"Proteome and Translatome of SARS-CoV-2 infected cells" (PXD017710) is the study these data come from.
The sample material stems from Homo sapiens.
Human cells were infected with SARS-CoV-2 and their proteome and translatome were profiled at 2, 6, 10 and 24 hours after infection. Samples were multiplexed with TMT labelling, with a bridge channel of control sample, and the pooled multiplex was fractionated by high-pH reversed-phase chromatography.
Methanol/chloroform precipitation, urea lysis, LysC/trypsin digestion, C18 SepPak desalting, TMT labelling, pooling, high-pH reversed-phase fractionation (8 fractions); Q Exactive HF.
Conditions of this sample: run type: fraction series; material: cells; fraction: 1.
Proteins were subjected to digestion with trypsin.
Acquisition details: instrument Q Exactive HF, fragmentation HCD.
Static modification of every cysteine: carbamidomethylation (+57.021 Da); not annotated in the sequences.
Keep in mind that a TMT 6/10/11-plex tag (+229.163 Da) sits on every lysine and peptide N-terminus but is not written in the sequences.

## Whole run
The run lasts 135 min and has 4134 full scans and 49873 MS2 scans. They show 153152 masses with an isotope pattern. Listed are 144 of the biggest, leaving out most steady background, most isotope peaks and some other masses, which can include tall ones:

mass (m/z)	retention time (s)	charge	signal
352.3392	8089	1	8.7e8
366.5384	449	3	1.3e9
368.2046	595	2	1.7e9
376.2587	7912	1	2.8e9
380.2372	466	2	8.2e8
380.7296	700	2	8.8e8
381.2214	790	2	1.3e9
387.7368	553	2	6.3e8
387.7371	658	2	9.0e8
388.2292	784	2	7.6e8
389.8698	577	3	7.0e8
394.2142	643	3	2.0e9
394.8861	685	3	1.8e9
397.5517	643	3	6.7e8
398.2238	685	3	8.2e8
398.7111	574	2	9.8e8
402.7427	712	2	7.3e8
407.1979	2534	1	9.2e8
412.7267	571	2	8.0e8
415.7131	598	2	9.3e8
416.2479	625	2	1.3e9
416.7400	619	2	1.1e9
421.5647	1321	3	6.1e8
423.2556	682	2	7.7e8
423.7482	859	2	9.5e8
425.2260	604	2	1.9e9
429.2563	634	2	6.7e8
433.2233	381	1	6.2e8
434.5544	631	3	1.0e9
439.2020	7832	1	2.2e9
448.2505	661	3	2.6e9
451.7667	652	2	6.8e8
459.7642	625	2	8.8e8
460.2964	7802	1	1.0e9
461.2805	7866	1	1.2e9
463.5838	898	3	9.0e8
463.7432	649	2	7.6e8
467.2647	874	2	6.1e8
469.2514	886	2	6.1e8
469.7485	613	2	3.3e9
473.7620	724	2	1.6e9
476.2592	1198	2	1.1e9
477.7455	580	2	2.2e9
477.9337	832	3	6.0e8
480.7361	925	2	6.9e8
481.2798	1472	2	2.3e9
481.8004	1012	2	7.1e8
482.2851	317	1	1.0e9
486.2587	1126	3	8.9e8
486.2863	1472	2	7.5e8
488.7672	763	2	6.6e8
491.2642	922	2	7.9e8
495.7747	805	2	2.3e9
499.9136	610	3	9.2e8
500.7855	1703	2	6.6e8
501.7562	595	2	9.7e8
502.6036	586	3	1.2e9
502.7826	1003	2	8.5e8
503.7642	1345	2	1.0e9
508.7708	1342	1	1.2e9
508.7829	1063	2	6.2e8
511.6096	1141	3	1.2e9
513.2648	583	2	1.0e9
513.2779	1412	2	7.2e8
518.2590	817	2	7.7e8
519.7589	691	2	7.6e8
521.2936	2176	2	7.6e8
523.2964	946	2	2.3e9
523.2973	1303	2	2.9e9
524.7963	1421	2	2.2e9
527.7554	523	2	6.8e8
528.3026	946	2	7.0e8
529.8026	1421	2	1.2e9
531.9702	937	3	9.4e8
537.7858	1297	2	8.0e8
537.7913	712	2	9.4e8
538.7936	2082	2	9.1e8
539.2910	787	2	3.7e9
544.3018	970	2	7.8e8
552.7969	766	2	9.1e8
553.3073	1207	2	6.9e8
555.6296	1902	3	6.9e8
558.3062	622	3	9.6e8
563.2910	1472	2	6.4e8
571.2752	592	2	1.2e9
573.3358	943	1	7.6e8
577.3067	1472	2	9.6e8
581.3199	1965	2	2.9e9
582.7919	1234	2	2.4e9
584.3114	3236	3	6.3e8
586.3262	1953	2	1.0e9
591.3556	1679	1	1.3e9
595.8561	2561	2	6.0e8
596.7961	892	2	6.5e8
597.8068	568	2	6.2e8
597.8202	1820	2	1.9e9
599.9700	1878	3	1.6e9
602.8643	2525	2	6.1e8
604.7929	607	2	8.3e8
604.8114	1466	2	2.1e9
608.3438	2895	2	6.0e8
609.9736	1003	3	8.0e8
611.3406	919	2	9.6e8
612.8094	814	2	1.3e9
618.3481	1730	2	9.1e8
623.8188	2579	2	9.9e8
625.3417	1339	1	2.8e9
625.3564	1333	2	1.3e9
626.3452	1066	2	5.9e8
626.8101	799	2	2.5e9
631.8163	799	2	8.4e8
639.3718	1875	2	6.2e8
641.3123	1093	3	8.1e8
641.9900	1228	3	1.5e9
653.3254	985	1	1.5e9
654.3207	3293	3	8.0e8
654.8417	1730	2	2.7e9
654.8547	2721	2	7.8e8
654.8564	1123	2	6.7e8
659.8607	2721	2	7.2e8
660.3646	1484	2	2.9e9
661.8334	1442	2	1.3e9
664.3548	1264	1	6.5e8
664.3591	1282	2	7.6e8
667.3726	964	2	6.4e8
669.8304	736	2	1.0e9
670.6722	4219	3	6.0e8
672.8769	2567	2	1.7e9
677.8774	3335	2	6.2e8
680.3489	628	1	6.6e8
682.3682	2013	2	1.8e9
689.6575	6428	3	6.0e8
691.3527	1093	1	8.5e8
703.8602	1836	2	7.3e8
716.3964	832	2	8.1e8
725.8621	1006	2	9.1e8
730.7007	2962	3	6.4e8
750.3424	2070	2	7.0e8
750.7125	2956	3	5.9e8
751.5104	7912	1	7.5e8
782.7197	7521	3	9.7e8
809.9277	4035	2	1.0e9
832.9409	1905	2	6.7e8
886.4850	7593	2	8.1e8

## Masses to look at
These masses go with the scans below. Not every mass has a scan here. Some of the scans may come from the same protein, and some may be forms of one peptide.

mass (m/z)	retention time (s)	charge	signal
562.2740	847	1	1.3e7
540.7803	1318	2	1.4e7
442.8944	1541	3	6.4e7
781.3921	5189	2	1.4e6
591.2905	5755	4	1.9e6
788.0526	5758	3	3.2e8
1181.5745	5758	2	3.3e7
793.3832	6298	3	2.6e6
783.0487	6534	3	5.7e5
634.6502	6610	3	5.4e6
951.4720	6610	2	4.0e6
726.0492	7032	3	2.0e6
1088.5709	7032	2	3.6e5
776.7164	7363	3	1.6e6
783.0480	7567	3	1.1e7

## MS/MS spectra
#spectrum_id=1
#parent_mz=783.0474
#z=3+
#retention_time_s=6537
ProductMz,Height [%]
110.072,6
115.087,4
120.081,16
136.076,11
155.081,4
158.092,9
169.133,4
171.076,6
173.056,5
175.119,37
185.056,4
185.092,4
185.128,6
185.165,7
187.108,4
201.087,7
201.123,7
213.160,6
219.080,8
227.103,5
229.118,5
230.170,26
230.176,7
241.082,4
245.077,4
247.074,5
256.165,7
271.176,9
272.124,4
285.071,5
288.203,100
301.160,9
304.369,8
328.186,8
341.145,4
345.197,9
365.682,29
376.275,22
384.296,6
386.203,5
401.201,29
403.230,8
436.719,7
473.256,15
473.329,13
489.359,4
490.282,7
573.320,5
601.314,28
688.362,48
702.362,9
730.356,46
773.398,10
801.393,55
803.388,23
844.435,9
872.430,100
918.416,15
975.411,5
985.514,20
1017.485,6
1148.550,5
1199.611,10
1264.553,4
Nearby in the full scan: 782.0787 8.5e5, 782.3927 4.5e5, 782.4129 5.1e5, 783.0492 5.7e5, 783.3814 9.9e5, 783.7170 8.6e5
Rank 1: DQQEAALVDMVN(+0.98)DGVEDLR (0.99)
Protein: Glutathione S-transferase P (GSTP1, P09211)
Ions assigned:
872.43,b6
288.20,y2
801.39,b5
688.36,y6
730.36,b4
175.12,y1
601.31,b3
230.17,tag ion
803.39,y7
985.51,b7
473.26,b2
918.42,y8
1199.61,b9
773.40,a5
158.09,y1-NH3
271.18,y2-NH3
844.44,a6
345.20,b1
702.36,a4
219.08,DM-CO internal
328.19,LVD internal
403.23,y3
185.17,LV-CO internal
201.09,EA internal
201.12,VE-CO internal
256.17,AAL internal
1017.49,y9
185.13,AL internal
213.16,LV internal
386.20,y3-NH3
229.12,VE internal
173.06,DG internal
247.07,DM internal
573.32,a3
245.08,ED internal
272.12,EAA internal

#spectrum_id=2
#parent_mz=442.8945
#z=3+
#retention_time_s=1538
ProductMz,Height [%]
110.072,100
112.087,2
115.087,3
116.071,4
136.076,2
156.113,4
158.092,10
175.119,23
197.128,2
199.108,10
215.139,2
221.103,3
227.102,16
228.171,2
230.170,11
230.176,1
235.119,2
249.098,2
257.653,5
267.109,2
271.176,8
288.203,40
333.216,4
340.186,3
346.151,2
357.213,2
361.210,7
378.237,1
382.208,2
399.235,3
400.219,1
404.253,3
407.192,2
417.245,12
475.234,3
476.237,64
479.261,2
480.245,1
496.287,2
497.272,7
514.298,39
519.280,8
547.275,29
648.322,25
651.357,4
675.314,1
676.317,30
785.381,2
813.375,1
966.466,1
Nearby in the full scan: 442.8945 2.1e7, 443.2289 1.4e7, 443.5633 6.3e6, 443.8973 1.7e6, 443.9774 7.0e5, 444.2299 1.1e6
Rank 1: MDAEHPELR (0.99)
Protein: Secernin-1 (SCRN1, Q12765)
Ions assigned:
110.07,imm. H
476.24,b2
288.20,y2
514.30,y4
676.32,b4
547.28,b3
648.32,a4
175.12,y1
227.10,PE internal
417.25,y3
230.17,tag ion
158.09,y1-NH3
199.11,PE-CO internal
271.18,y2-NH3
519.28,a3
361.21,b1
497.27,y4-NH3
257.65,y4++
333.22,a1
651.36,y5
340.19,PEL internal
399.24,y3-H2O
112.09,imm. R-NH3
249.10,EH-H2O internal
235.12,HP internal
267.11,EH internal
407.19,b5++
785.38,a5
496.29,y4-H2O
813.38,b5
400.22,y3-NH3
966.47,y8

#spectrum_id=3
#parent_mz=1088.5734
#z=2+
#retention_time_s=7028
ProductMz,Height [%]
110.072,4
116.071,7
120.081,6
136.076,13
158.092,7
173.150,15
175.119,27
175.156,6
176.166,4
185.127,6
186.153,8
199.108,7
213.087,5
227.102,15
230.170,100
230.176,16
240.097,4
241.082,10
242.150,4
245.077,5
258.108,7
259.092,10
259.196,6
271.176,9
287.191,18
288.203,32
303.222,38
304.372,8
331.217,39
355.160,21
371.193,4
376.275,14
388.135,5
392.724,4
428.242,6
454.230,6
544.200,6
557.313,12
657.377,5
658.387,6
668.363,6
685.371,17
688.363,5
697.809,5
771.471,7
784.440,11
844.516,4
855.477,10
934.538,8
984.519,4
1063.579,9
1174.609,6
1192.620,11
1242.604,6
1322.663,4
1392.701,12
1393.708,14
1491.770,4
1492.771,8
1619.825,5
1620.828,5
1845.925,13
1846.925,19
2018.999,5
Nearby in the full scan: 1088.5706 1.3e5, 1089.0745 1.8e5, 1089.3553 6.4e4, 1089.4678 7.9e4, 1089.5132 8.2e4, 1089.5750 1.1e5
Rank 1: TPEQVAEEEYLLQELR (0.99)
Protein: DNA methyltransferase 1-associated protein 1 (DMAP1, Q9NPF5)
Ions assigned:
230.17,tag ion
331.22,b1
303.22,a1
288.20,y2
175.12,y1
355.16,PEQ internal
1846.93,y15 isotope
685.37,b4
227.10,PE internal
1393.71,y11 isotope
136.08,imm. Y
1845.93,y15
557.31,b3
1392.70,y11
1192.62,y9
784.44,b5
259.09,EE internal
855.48,b6
241.08,EE-H2O internal
1063.58,y8
271.18,y2-NH3
934.54,y7
1492.77,y12 isotope
771.47,y6
258.11,EQ internal
199.11,PE-CO internal
158.09,y1-NH3
454.23,PEQV internal
658.39,y5
1242.60,b9
1174.61,y9-H2O
1620.83,y13 isotope
657.38,a4
388.14,EEE internal
1619.83,y13
984.52,b7
371.19,LQE internal
1491.77,y12
242.15,LQ internal
240.10,EQ-H2O internal

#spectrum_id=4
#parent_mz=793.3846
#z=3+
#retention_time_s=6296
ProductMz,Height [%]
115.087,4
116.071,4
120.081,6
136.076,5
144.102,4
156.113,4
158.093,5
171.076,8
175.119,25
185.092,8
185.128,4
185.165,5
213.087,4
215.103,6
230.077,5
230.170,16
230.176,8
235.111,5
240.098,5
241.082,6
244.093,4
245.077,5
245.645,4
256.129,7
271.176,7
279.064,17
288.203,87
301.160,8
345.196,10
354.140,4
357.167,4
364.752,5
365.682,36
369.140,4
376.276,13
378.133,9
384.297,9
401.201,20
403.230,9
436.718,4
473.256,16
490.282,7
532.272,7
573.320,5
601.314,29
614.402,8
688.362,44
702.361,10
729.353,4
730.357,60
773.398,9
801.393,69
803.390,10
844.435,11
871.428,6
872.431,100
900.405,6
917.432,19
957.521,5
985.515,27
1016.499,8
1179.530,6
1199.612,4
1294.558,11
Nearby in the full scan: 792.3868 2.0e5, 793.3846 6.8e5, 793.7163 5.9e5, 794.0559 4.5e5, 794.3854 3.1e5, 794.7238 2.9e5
Relative to scan 1, the neutral mass is about 31.01 Da heavier. The peaks in common include that scan's b6, b7, b9, y1, y2, y3, y6 and y7.
Rank 1: DQQEAALVDM(+31.99)VNDGVEDLR (0.90)
Protein: Glutathione S-transferase P (GSTP1, P09211)
Ions assigned:
872.43,b6
288.20,y2
801.39,b5
730.36,b4
688.36,y6
601.31,b3
985.52,b7
175.12,y1
917.43,y8
279.06,DM(+31.99) internal
230.17,tag ion
473.26,b2
1294.56,y11
844.44,a6
345.20,b1
803.39,y7
702.36,a4
773.40,a5
378.13,VDM(+31.99) internal
403.23,y3
1016.50,y9
271.18,y2-NH3
532.27,y4
900.41,y8-NH3
215.10,VD internal
1179.53,y10
245.08,ED internal
957.52,a7
573.32,a3
230.08,ND internal
158.09,y1-NH3
185.13,AL internal
1199.61,b9

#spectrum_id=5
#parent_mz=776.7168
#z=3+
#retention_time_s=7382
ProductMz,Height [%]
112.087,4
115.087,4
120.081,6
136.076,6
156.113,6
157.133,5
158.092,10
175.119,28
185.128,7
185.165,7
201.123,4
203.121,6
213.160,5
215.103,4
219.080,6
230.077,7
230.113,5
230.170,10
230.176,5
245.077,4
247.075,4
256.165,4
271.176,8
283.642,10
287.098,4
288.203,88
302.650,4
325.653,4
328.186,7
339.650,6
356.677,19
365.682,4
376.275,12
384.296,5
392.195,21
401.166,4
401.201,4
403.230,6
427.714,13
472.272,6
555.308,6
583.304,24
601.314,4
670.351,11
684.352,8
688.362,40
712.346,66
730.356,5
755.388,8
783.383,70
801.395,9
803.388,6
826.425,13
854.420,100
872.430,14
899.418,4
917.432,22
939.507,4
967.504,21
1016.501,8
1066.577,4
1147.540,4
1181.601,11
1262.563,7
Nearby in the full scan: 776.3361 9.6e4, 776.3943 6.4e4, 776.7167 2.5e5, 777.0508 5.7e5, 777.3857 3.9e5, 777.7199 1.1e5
Rank 1: unknown

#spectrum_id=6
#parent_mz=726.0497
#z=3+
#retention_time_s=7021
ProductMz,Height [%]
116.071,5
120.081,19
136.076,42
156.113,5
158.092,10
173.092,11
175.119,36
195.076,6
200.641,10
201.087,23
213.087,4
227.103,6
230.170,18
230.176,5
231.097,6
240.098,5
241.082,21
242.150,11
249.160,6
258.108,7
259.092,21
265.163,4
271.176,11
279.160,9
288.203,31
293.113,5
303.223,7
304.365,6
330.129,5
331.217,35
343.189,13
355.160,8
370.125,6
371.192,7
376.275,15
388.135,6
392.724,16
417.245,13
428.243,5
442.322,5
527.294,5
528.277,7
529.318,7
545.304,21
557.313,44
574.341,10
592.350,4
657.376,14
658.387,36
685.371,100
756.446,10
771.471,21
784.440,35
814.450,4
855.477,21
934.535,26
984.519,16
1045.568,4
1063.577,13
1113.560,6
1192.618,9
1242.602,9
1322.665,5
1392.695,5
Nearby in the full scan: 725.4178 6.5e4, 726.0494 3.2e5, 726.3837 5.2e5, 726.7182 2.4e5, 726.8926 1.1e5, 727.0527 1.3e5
The same neutral mass as scan 3, at another charge and at about the same time. Recurring here: that scan's y1, y2, y5, y6, y7, y8, y9 and y11.
Rank 1: TPEQVAEEEYLLQELR (0.99)
Protein: DNA methyltransferase 1-associated protein 1 (DMAP1, Q9NPF5)
Ions assigned:
685.37,b4
557.31,b3
136.08,imm. Y
175.12,y1
658.39,y5
331.22,b1
784.44,b5
288.20,y2
934.54,y7
201.09,AE internal
771.47,y6
545.30,y4
241.08,EE-H2O internal
855.48,b6
259.09,EE internal
230.17,tag ion
984.52,b7
657.38,a4
1063.58,y8
417.25,y3
173.09,AE-CO internal
271.18,y2-NH3
242.15,LQ internal
756.45,a5
158.09,y1-NH3
1192.62,y9
1242.60,b9
355.16,PEQ internal
371.19,LQE internal
528.28,y4-NH3
303.22,a1
529.32,a3
258.11,EQ internal
231.10,EE-CO internal
227.10,PE internal
370.13,EEE-H2O internal
1113.56,b8
388.14,EEE internal
330.13,AEE internal
527.29,y4-H2O
240.10,EQ-H2O internal
1392.70,y11
293.11,EY internal
1045.57,y8-H2O

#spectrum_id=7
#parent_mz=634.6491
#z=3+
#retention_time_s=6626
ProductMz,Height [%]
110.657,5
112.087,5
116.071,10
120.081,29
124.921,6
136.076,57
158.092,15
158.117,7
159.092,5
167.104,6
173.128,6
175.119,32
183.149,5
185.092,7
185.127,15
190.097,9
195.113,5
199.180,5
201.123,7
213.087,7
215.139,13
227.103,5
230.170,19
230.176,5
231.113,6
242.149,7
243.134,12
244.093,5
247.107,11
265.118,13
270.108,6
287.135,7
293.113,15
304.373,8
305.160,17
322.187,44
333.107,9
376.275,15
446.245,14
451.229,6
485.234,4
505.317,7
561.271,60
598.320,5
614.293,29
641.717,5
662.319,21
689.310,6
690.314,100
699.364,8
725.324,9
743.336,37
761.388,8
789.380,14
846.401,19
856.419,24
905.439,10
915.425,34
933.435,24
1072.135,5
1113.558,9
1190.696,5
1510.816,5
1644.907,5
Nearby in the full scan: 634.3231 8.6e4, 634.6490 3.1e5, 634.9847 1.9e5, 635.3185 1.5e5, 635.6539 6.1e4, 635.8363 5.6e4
Rank 1: SEDEVGSLIEYEFR (0.99)
Protein: Integrin alpha-6 (ITGA6, P23229)
Ions assigned:
690.31,b4
561.27,b3
136.08,imm. Y
322.19,y2
743.34,y5
915.43,b7-H2O
175.12,y1
614.29,y4
120.08,imm. F
856.42,y6
933.44,b7
662.32,a4
230.17,tag ion
846.40,b6
305.16,y2-NH3
158.09,y1-NH3
293.11,EY internal
446.25,b2
789.38,b5
265.12,EY-CO internal
215.14,IE-CO internal
243.13,IE internal
905.44,a7
725.32,y5-H2O
1113.56,y9
761.39,a5
201.12,SL internal
451.23,y3
173.13,SL-CO internal
112.09,imm. R-NH3

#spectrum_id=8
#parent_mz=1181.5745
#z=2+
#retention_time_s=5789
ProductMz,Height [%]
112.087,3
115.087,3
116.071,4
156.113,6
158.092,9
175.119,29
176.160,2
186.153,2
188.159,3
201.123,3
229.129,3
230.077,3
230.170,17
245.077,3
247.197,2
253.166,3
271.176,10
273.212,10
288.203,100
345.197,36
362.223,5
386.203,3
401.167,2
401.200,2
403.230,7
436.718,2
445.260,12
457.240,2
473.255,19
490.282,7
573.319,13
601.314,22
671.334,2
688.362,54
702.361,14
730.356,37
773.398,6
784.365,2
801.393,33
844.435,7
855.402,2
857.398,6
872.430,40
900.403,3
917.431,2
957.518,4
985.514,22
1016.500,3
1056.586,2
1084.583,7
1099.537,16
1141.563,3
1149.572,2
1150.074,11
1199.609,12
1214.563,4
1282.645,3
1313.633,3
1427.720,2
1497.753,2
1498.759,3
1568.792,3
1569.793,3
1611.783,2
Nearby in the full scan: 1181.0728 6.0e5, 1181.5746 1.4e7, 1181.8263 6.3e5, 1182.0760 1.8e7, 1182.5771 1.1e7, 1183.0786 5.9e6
Relative to scan 1, this peptide measures about 15.01 Da heavier. Shared peaks include that scan's b5, b6, b7, b9, y1, y2, y3 and y6.
Rank 1: DQQEAALVDM(+15.99)VNDGVEDLR (0.99)
Protein: Glutathione S-transferase P (GSTP1, P09211)
Ions assigned:
288.20,y2
688.36,y6
872.43,b6
730.36,b4
345.20,b1
801.39,b5
175.12,y1
601.31,b3
985.51,b7
473.26,b2
230.17,tag ion
1099.54,y10-CH4SO
702.36,a4
573.32,a3
1199.61,b9
445.26,a2
271.18,y2-NH3
158.09,y1-NH3
844.44,a6
1084.58,b8
403.23,y3
773.40,a5
1214.56,y11-CH4SO
957.52,a7
1016.50,y9
245.08,ED internal
1313.63,y12-CH4SO
1569.79,y15-CH4SO isotope
1498.76,y14-CH4SO isotope
1568.79,y15-CH4SO
900.40,y8-NH3
1282.65,b10-CH4SO
112.09,imm. R-NH3
386.20,y3-NH3
230.08,ND internal
401.17,DGVE internal
1056.59,a8
784.37,b5-NH3
1149.57,prec-CH4SO++
671.33,y6-NH3
917.43,y8
1497.75,y14-CH4SO
855.40,b6-NH3

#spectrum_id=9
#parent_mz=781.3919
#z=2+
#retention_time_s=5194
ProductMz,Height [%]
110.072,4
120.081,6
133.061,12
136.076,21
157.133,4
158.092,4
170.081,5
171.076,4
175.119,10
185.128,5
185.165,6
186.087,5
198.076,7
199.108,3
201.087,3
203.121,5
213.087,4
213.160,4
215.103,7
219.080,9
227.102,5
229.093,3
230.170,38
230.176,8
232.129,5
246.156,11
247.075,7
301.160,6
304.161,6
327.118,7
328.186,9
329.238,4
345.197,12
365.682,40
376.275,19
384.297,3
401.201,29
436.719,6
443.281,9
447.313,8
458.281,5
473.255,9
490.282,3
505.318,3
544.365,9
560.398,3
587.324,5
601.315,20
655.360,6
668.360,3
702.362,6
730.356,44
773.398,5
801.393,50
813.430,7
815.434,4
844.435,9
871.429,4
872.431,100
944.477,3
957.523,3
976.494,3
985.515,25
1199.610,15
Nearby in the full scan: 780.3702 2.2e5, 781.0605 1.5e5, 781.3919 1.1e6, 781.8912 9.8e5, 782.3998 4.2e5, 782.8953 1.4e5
Against scan 1, this peptide measures about 785.35 Da lighter. Shared peaks include that scan's b1, b2, b3, b4, b5, b6, b7 and b9. Moved by the same mass: that scan's y8 to 133.06 (y1 here), y9 to 232.13 (y2 here).
Rank 1: DQQEAALVDMVN (0.99)
Protein: Glutathione S-transferase P (GSTP1, P09211)
Ions assigned:
872.43,b6
801.39,b5
730.36,b4
230.17,tag ion
985.52,b7
601.32,b3
1199.61,b9
133.06,y1
345.20,b1
844.44,a6
473.26,b2
328.19,LVD internal
219.08,DM-CO internal
215.10,y2-NH3
247.08,DM internal
702.36,a4
185.17,LV-CO internal
773.40,a5
232.13,y2
185.13,AL internal
157.13,AL-CO internal
213.16,LV internal
957.52,a7
201.09,EA internal

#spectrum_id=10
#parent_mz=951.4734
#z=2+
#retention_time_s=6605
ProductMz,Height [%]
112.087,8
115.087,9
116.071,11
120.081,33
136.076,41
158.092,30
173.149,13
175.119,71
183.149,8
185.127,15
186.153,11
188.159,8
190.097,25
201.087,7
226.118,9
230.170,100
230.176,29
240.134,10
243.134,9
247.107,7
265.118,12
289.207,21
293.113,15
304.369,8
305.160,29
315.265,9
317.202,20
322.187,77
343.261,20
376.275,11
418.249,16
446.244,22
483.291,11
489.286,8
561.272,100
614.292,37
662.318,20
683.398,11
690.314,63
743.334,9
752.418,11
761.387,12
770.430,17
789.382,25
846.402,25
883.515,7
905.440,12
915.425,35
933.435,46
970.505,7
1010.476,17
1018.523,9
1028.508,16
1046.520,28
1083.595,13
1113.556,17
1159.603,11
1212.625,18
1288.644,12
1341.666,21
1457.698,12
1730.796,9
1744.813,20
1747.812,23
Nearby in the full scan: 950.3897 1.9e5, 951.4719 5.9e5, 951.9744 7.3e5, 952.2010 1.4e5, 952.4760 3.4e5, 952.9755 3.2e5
The same neutral mass as scan 7, at another charge and at about the same time. Recurring here: that scan's b5, b6, b7, y1, y2, y4, y5 and y9.
Rank 1: SEDEVGSLIEYEFR (0.99)
Protein: Integrin alpha-6 (ITGA6, P23229)
Ions assigned:
561.27,b3
230.17,tag ion
322.19,y2
175.12,y1
690.31,b4
933.44,b7
136.08,imm. Y
614.29,y4
915.43,b7-H2O
120.08,imm. F
158.09,y1-NH3
305.16,y2-NH3
1046.52,b8
846.40,b6
789.38,b5
446.24,b2
1341.67,y11
289.21,a1
317.20,b1
662.32,a4
1212.63,y10
1113.56,y9
1028.51,b8-H2O
418.25,a2
293.11,EY internal
1288.64,b10
761.39,a5
905.44,a7
265.12,EY-CO internal
1159.60,b9
243.13,IE internal
743.33,y5
1018.52,a8
112.09,imm. R-NH3

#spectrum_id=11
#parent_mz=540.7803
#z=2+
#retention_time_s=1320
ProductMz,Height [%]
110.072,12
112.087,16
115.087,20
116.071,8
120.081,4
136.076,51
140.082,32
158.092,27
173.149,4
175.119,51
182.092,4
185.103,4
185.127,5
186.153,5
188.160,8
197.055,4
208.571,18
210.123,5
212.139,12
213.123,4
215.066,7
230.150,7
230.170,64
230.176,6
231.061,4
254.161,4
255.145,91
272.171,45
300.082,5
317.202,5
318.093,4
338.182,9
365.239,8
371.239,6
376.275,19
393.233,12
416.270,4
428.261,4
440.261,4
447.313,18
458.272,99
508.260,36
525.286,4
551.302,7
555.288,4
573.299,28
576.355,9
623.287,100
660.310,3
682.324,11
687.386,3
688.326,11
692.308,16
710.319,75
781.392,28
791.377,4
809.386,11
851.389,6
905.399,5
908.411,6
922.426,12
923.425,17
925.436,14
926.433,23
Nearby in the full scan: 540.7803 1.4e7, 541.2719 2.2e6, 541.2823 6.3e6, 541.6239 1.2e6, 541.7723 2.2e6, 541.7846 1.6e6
Rank 1: YDDSVPR (0.99)
Protein: Integrin alpha-6 (ITGA6, P23229)
Ions assigned:
623.29,b3
458.27,y4
255.15,y2-NH3
710.32,b4
230.17,tag ion
175.12,y1
136.08,imm. Y
272.17,y2
508.26,b2
573.30,y5
781.39,a5
158.09,y1-NH3
112.09,imm. R-NH3
692.31,b4-H2O
393.23,b1
682.32,a4
809.39,b5
688.33,y6
365.24,a1
371.24,y3
300.08,DDS-H2O internal
318.09,DDS internal
440.26,y4-H2O
791.38,b5-H2O
254.16,y2-H2O
555.29,y5-H2O
231.06,DD internal

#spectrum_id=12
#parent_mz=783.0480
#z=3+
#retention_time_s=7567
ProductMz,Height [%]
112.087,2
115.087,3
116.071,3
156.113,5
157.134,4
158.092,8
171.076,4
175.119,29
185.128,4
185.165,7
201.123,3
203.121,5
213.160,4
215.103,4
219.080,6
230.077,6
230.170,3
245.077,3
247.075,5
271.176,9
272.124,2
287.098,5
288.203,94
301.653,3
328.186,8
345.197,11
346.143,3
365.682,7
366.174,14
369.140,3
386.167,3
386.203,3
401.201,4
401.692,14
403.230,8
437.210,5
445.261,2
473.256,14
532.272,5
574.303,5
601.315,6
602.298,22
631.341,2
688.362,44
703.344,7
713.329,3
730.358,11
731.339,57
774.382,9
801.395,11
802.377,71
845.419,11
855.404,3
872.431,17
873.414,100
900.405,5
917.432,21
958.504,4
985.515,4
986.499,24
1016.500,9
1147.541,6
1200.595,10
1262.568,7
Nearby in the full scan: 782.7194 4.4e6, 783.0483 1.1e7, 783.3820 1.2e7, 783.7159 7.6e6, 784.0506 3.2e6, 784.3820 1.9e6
The same precursor as scan 1, but 17 min later. A modification may sit on another residue here, which would move the fragments between the two sites. Shared peaks include scan 1's b1, b2, y1, y2, y3 and y6.
Rank 1: DQQ(+0.98)EAALVDMVNDGVEDLR (0.98)
Protein: Glutathione S-transferase P (GSTP1, P09211)
Ions assigned:
873.41,b6
288.20,y2
802.38,b5
731.34,b4
688.36,y6
175.12,y1
986.50,b7
602.30,b3
917.43,y8
473.26,b2
345.20,b1
845.42,a6
1200.60,b9
1016.50,y9
271.18,y2-NH3
774.38,a5
403.23,y3
158.09,y1-NH3
328.19,LVD internal
703.34,a4
1262.57,y11
185.17,LV-CO internal
230.08,ND internal
1147.54,y10
219.08,DM-CO internal
532.27,y4
900.41,y8-NH3
247.08,DM internal
287.10,NDG internal
574.30,a3
213.16,LV internal
215.10,VD internal
185.13,AL internal
157.13,AL-CO internal
958.50,a7
230.17,tag ion
346.14,VDM internal
855.40,b6-H2O
245.08,ED internal
386.20,y3-NH3
713.33,b4-H2O
386.17,VNDG internal
445.26,a2
631.34,y5
112.09,imm. R-NH3
272.12,EAA internal

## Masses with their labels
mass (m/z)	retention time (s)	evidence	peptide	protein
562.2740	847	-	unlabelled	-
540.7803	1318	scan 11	YDDSVPR	ITGA6
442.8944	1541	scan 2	MDAEHPELR	SCRN1
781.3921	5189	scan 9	DQQEAALVDMVN	GSTP1
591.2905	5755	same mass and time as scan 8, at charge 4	DQQEAALVDM(+15.99)VNDGVEDLR	GSTP1
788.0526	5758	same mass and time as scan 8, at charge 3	DQQEAALVDM(+15.99)VNDGVEDLR	GSTP1
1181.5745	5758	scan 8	DQQEAALVDM(+15.99)VNDGVEDLR	GSTP1
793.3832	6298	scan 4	DQQEAALVDM(+31.99)VNDGVEDLR	GSTP1
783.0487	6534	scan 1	DQQEAALVDMVN(+0.98)DGVEDLR	GSTP1
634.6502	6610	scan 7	SEDEVGSLIEYEFR	ITGA6
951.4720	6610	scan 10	SEDEVGSLIEYEFR	ITGA6
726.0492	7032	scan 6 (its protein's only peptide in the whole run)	TPEQVAEEEYLLQELR	DMAP1 (rests on one peptide)
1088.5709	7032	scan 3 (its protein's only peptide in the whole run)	TPEQVAEEEYLLQELR	DMAP1 (rests on one peptide)
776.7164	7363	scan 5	unlabelled	-
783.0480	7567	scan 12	DQQ(+0.98)EAALVDMVNDGVEDLR	GSTP1

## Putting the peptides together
- Scans 1, 4, 8, 9 and 12: 2 peptides of Glutathione S-transferase P (GSTP1, P09211). These scans cover residues 83-101 of its 210 residues.
- Scans 7, 10 and 11: 2 peptides of Integrin alpha-6 (ITGA6, P23229). These scans cover residues 861-874 and 1086-1092 of its 1130 residues.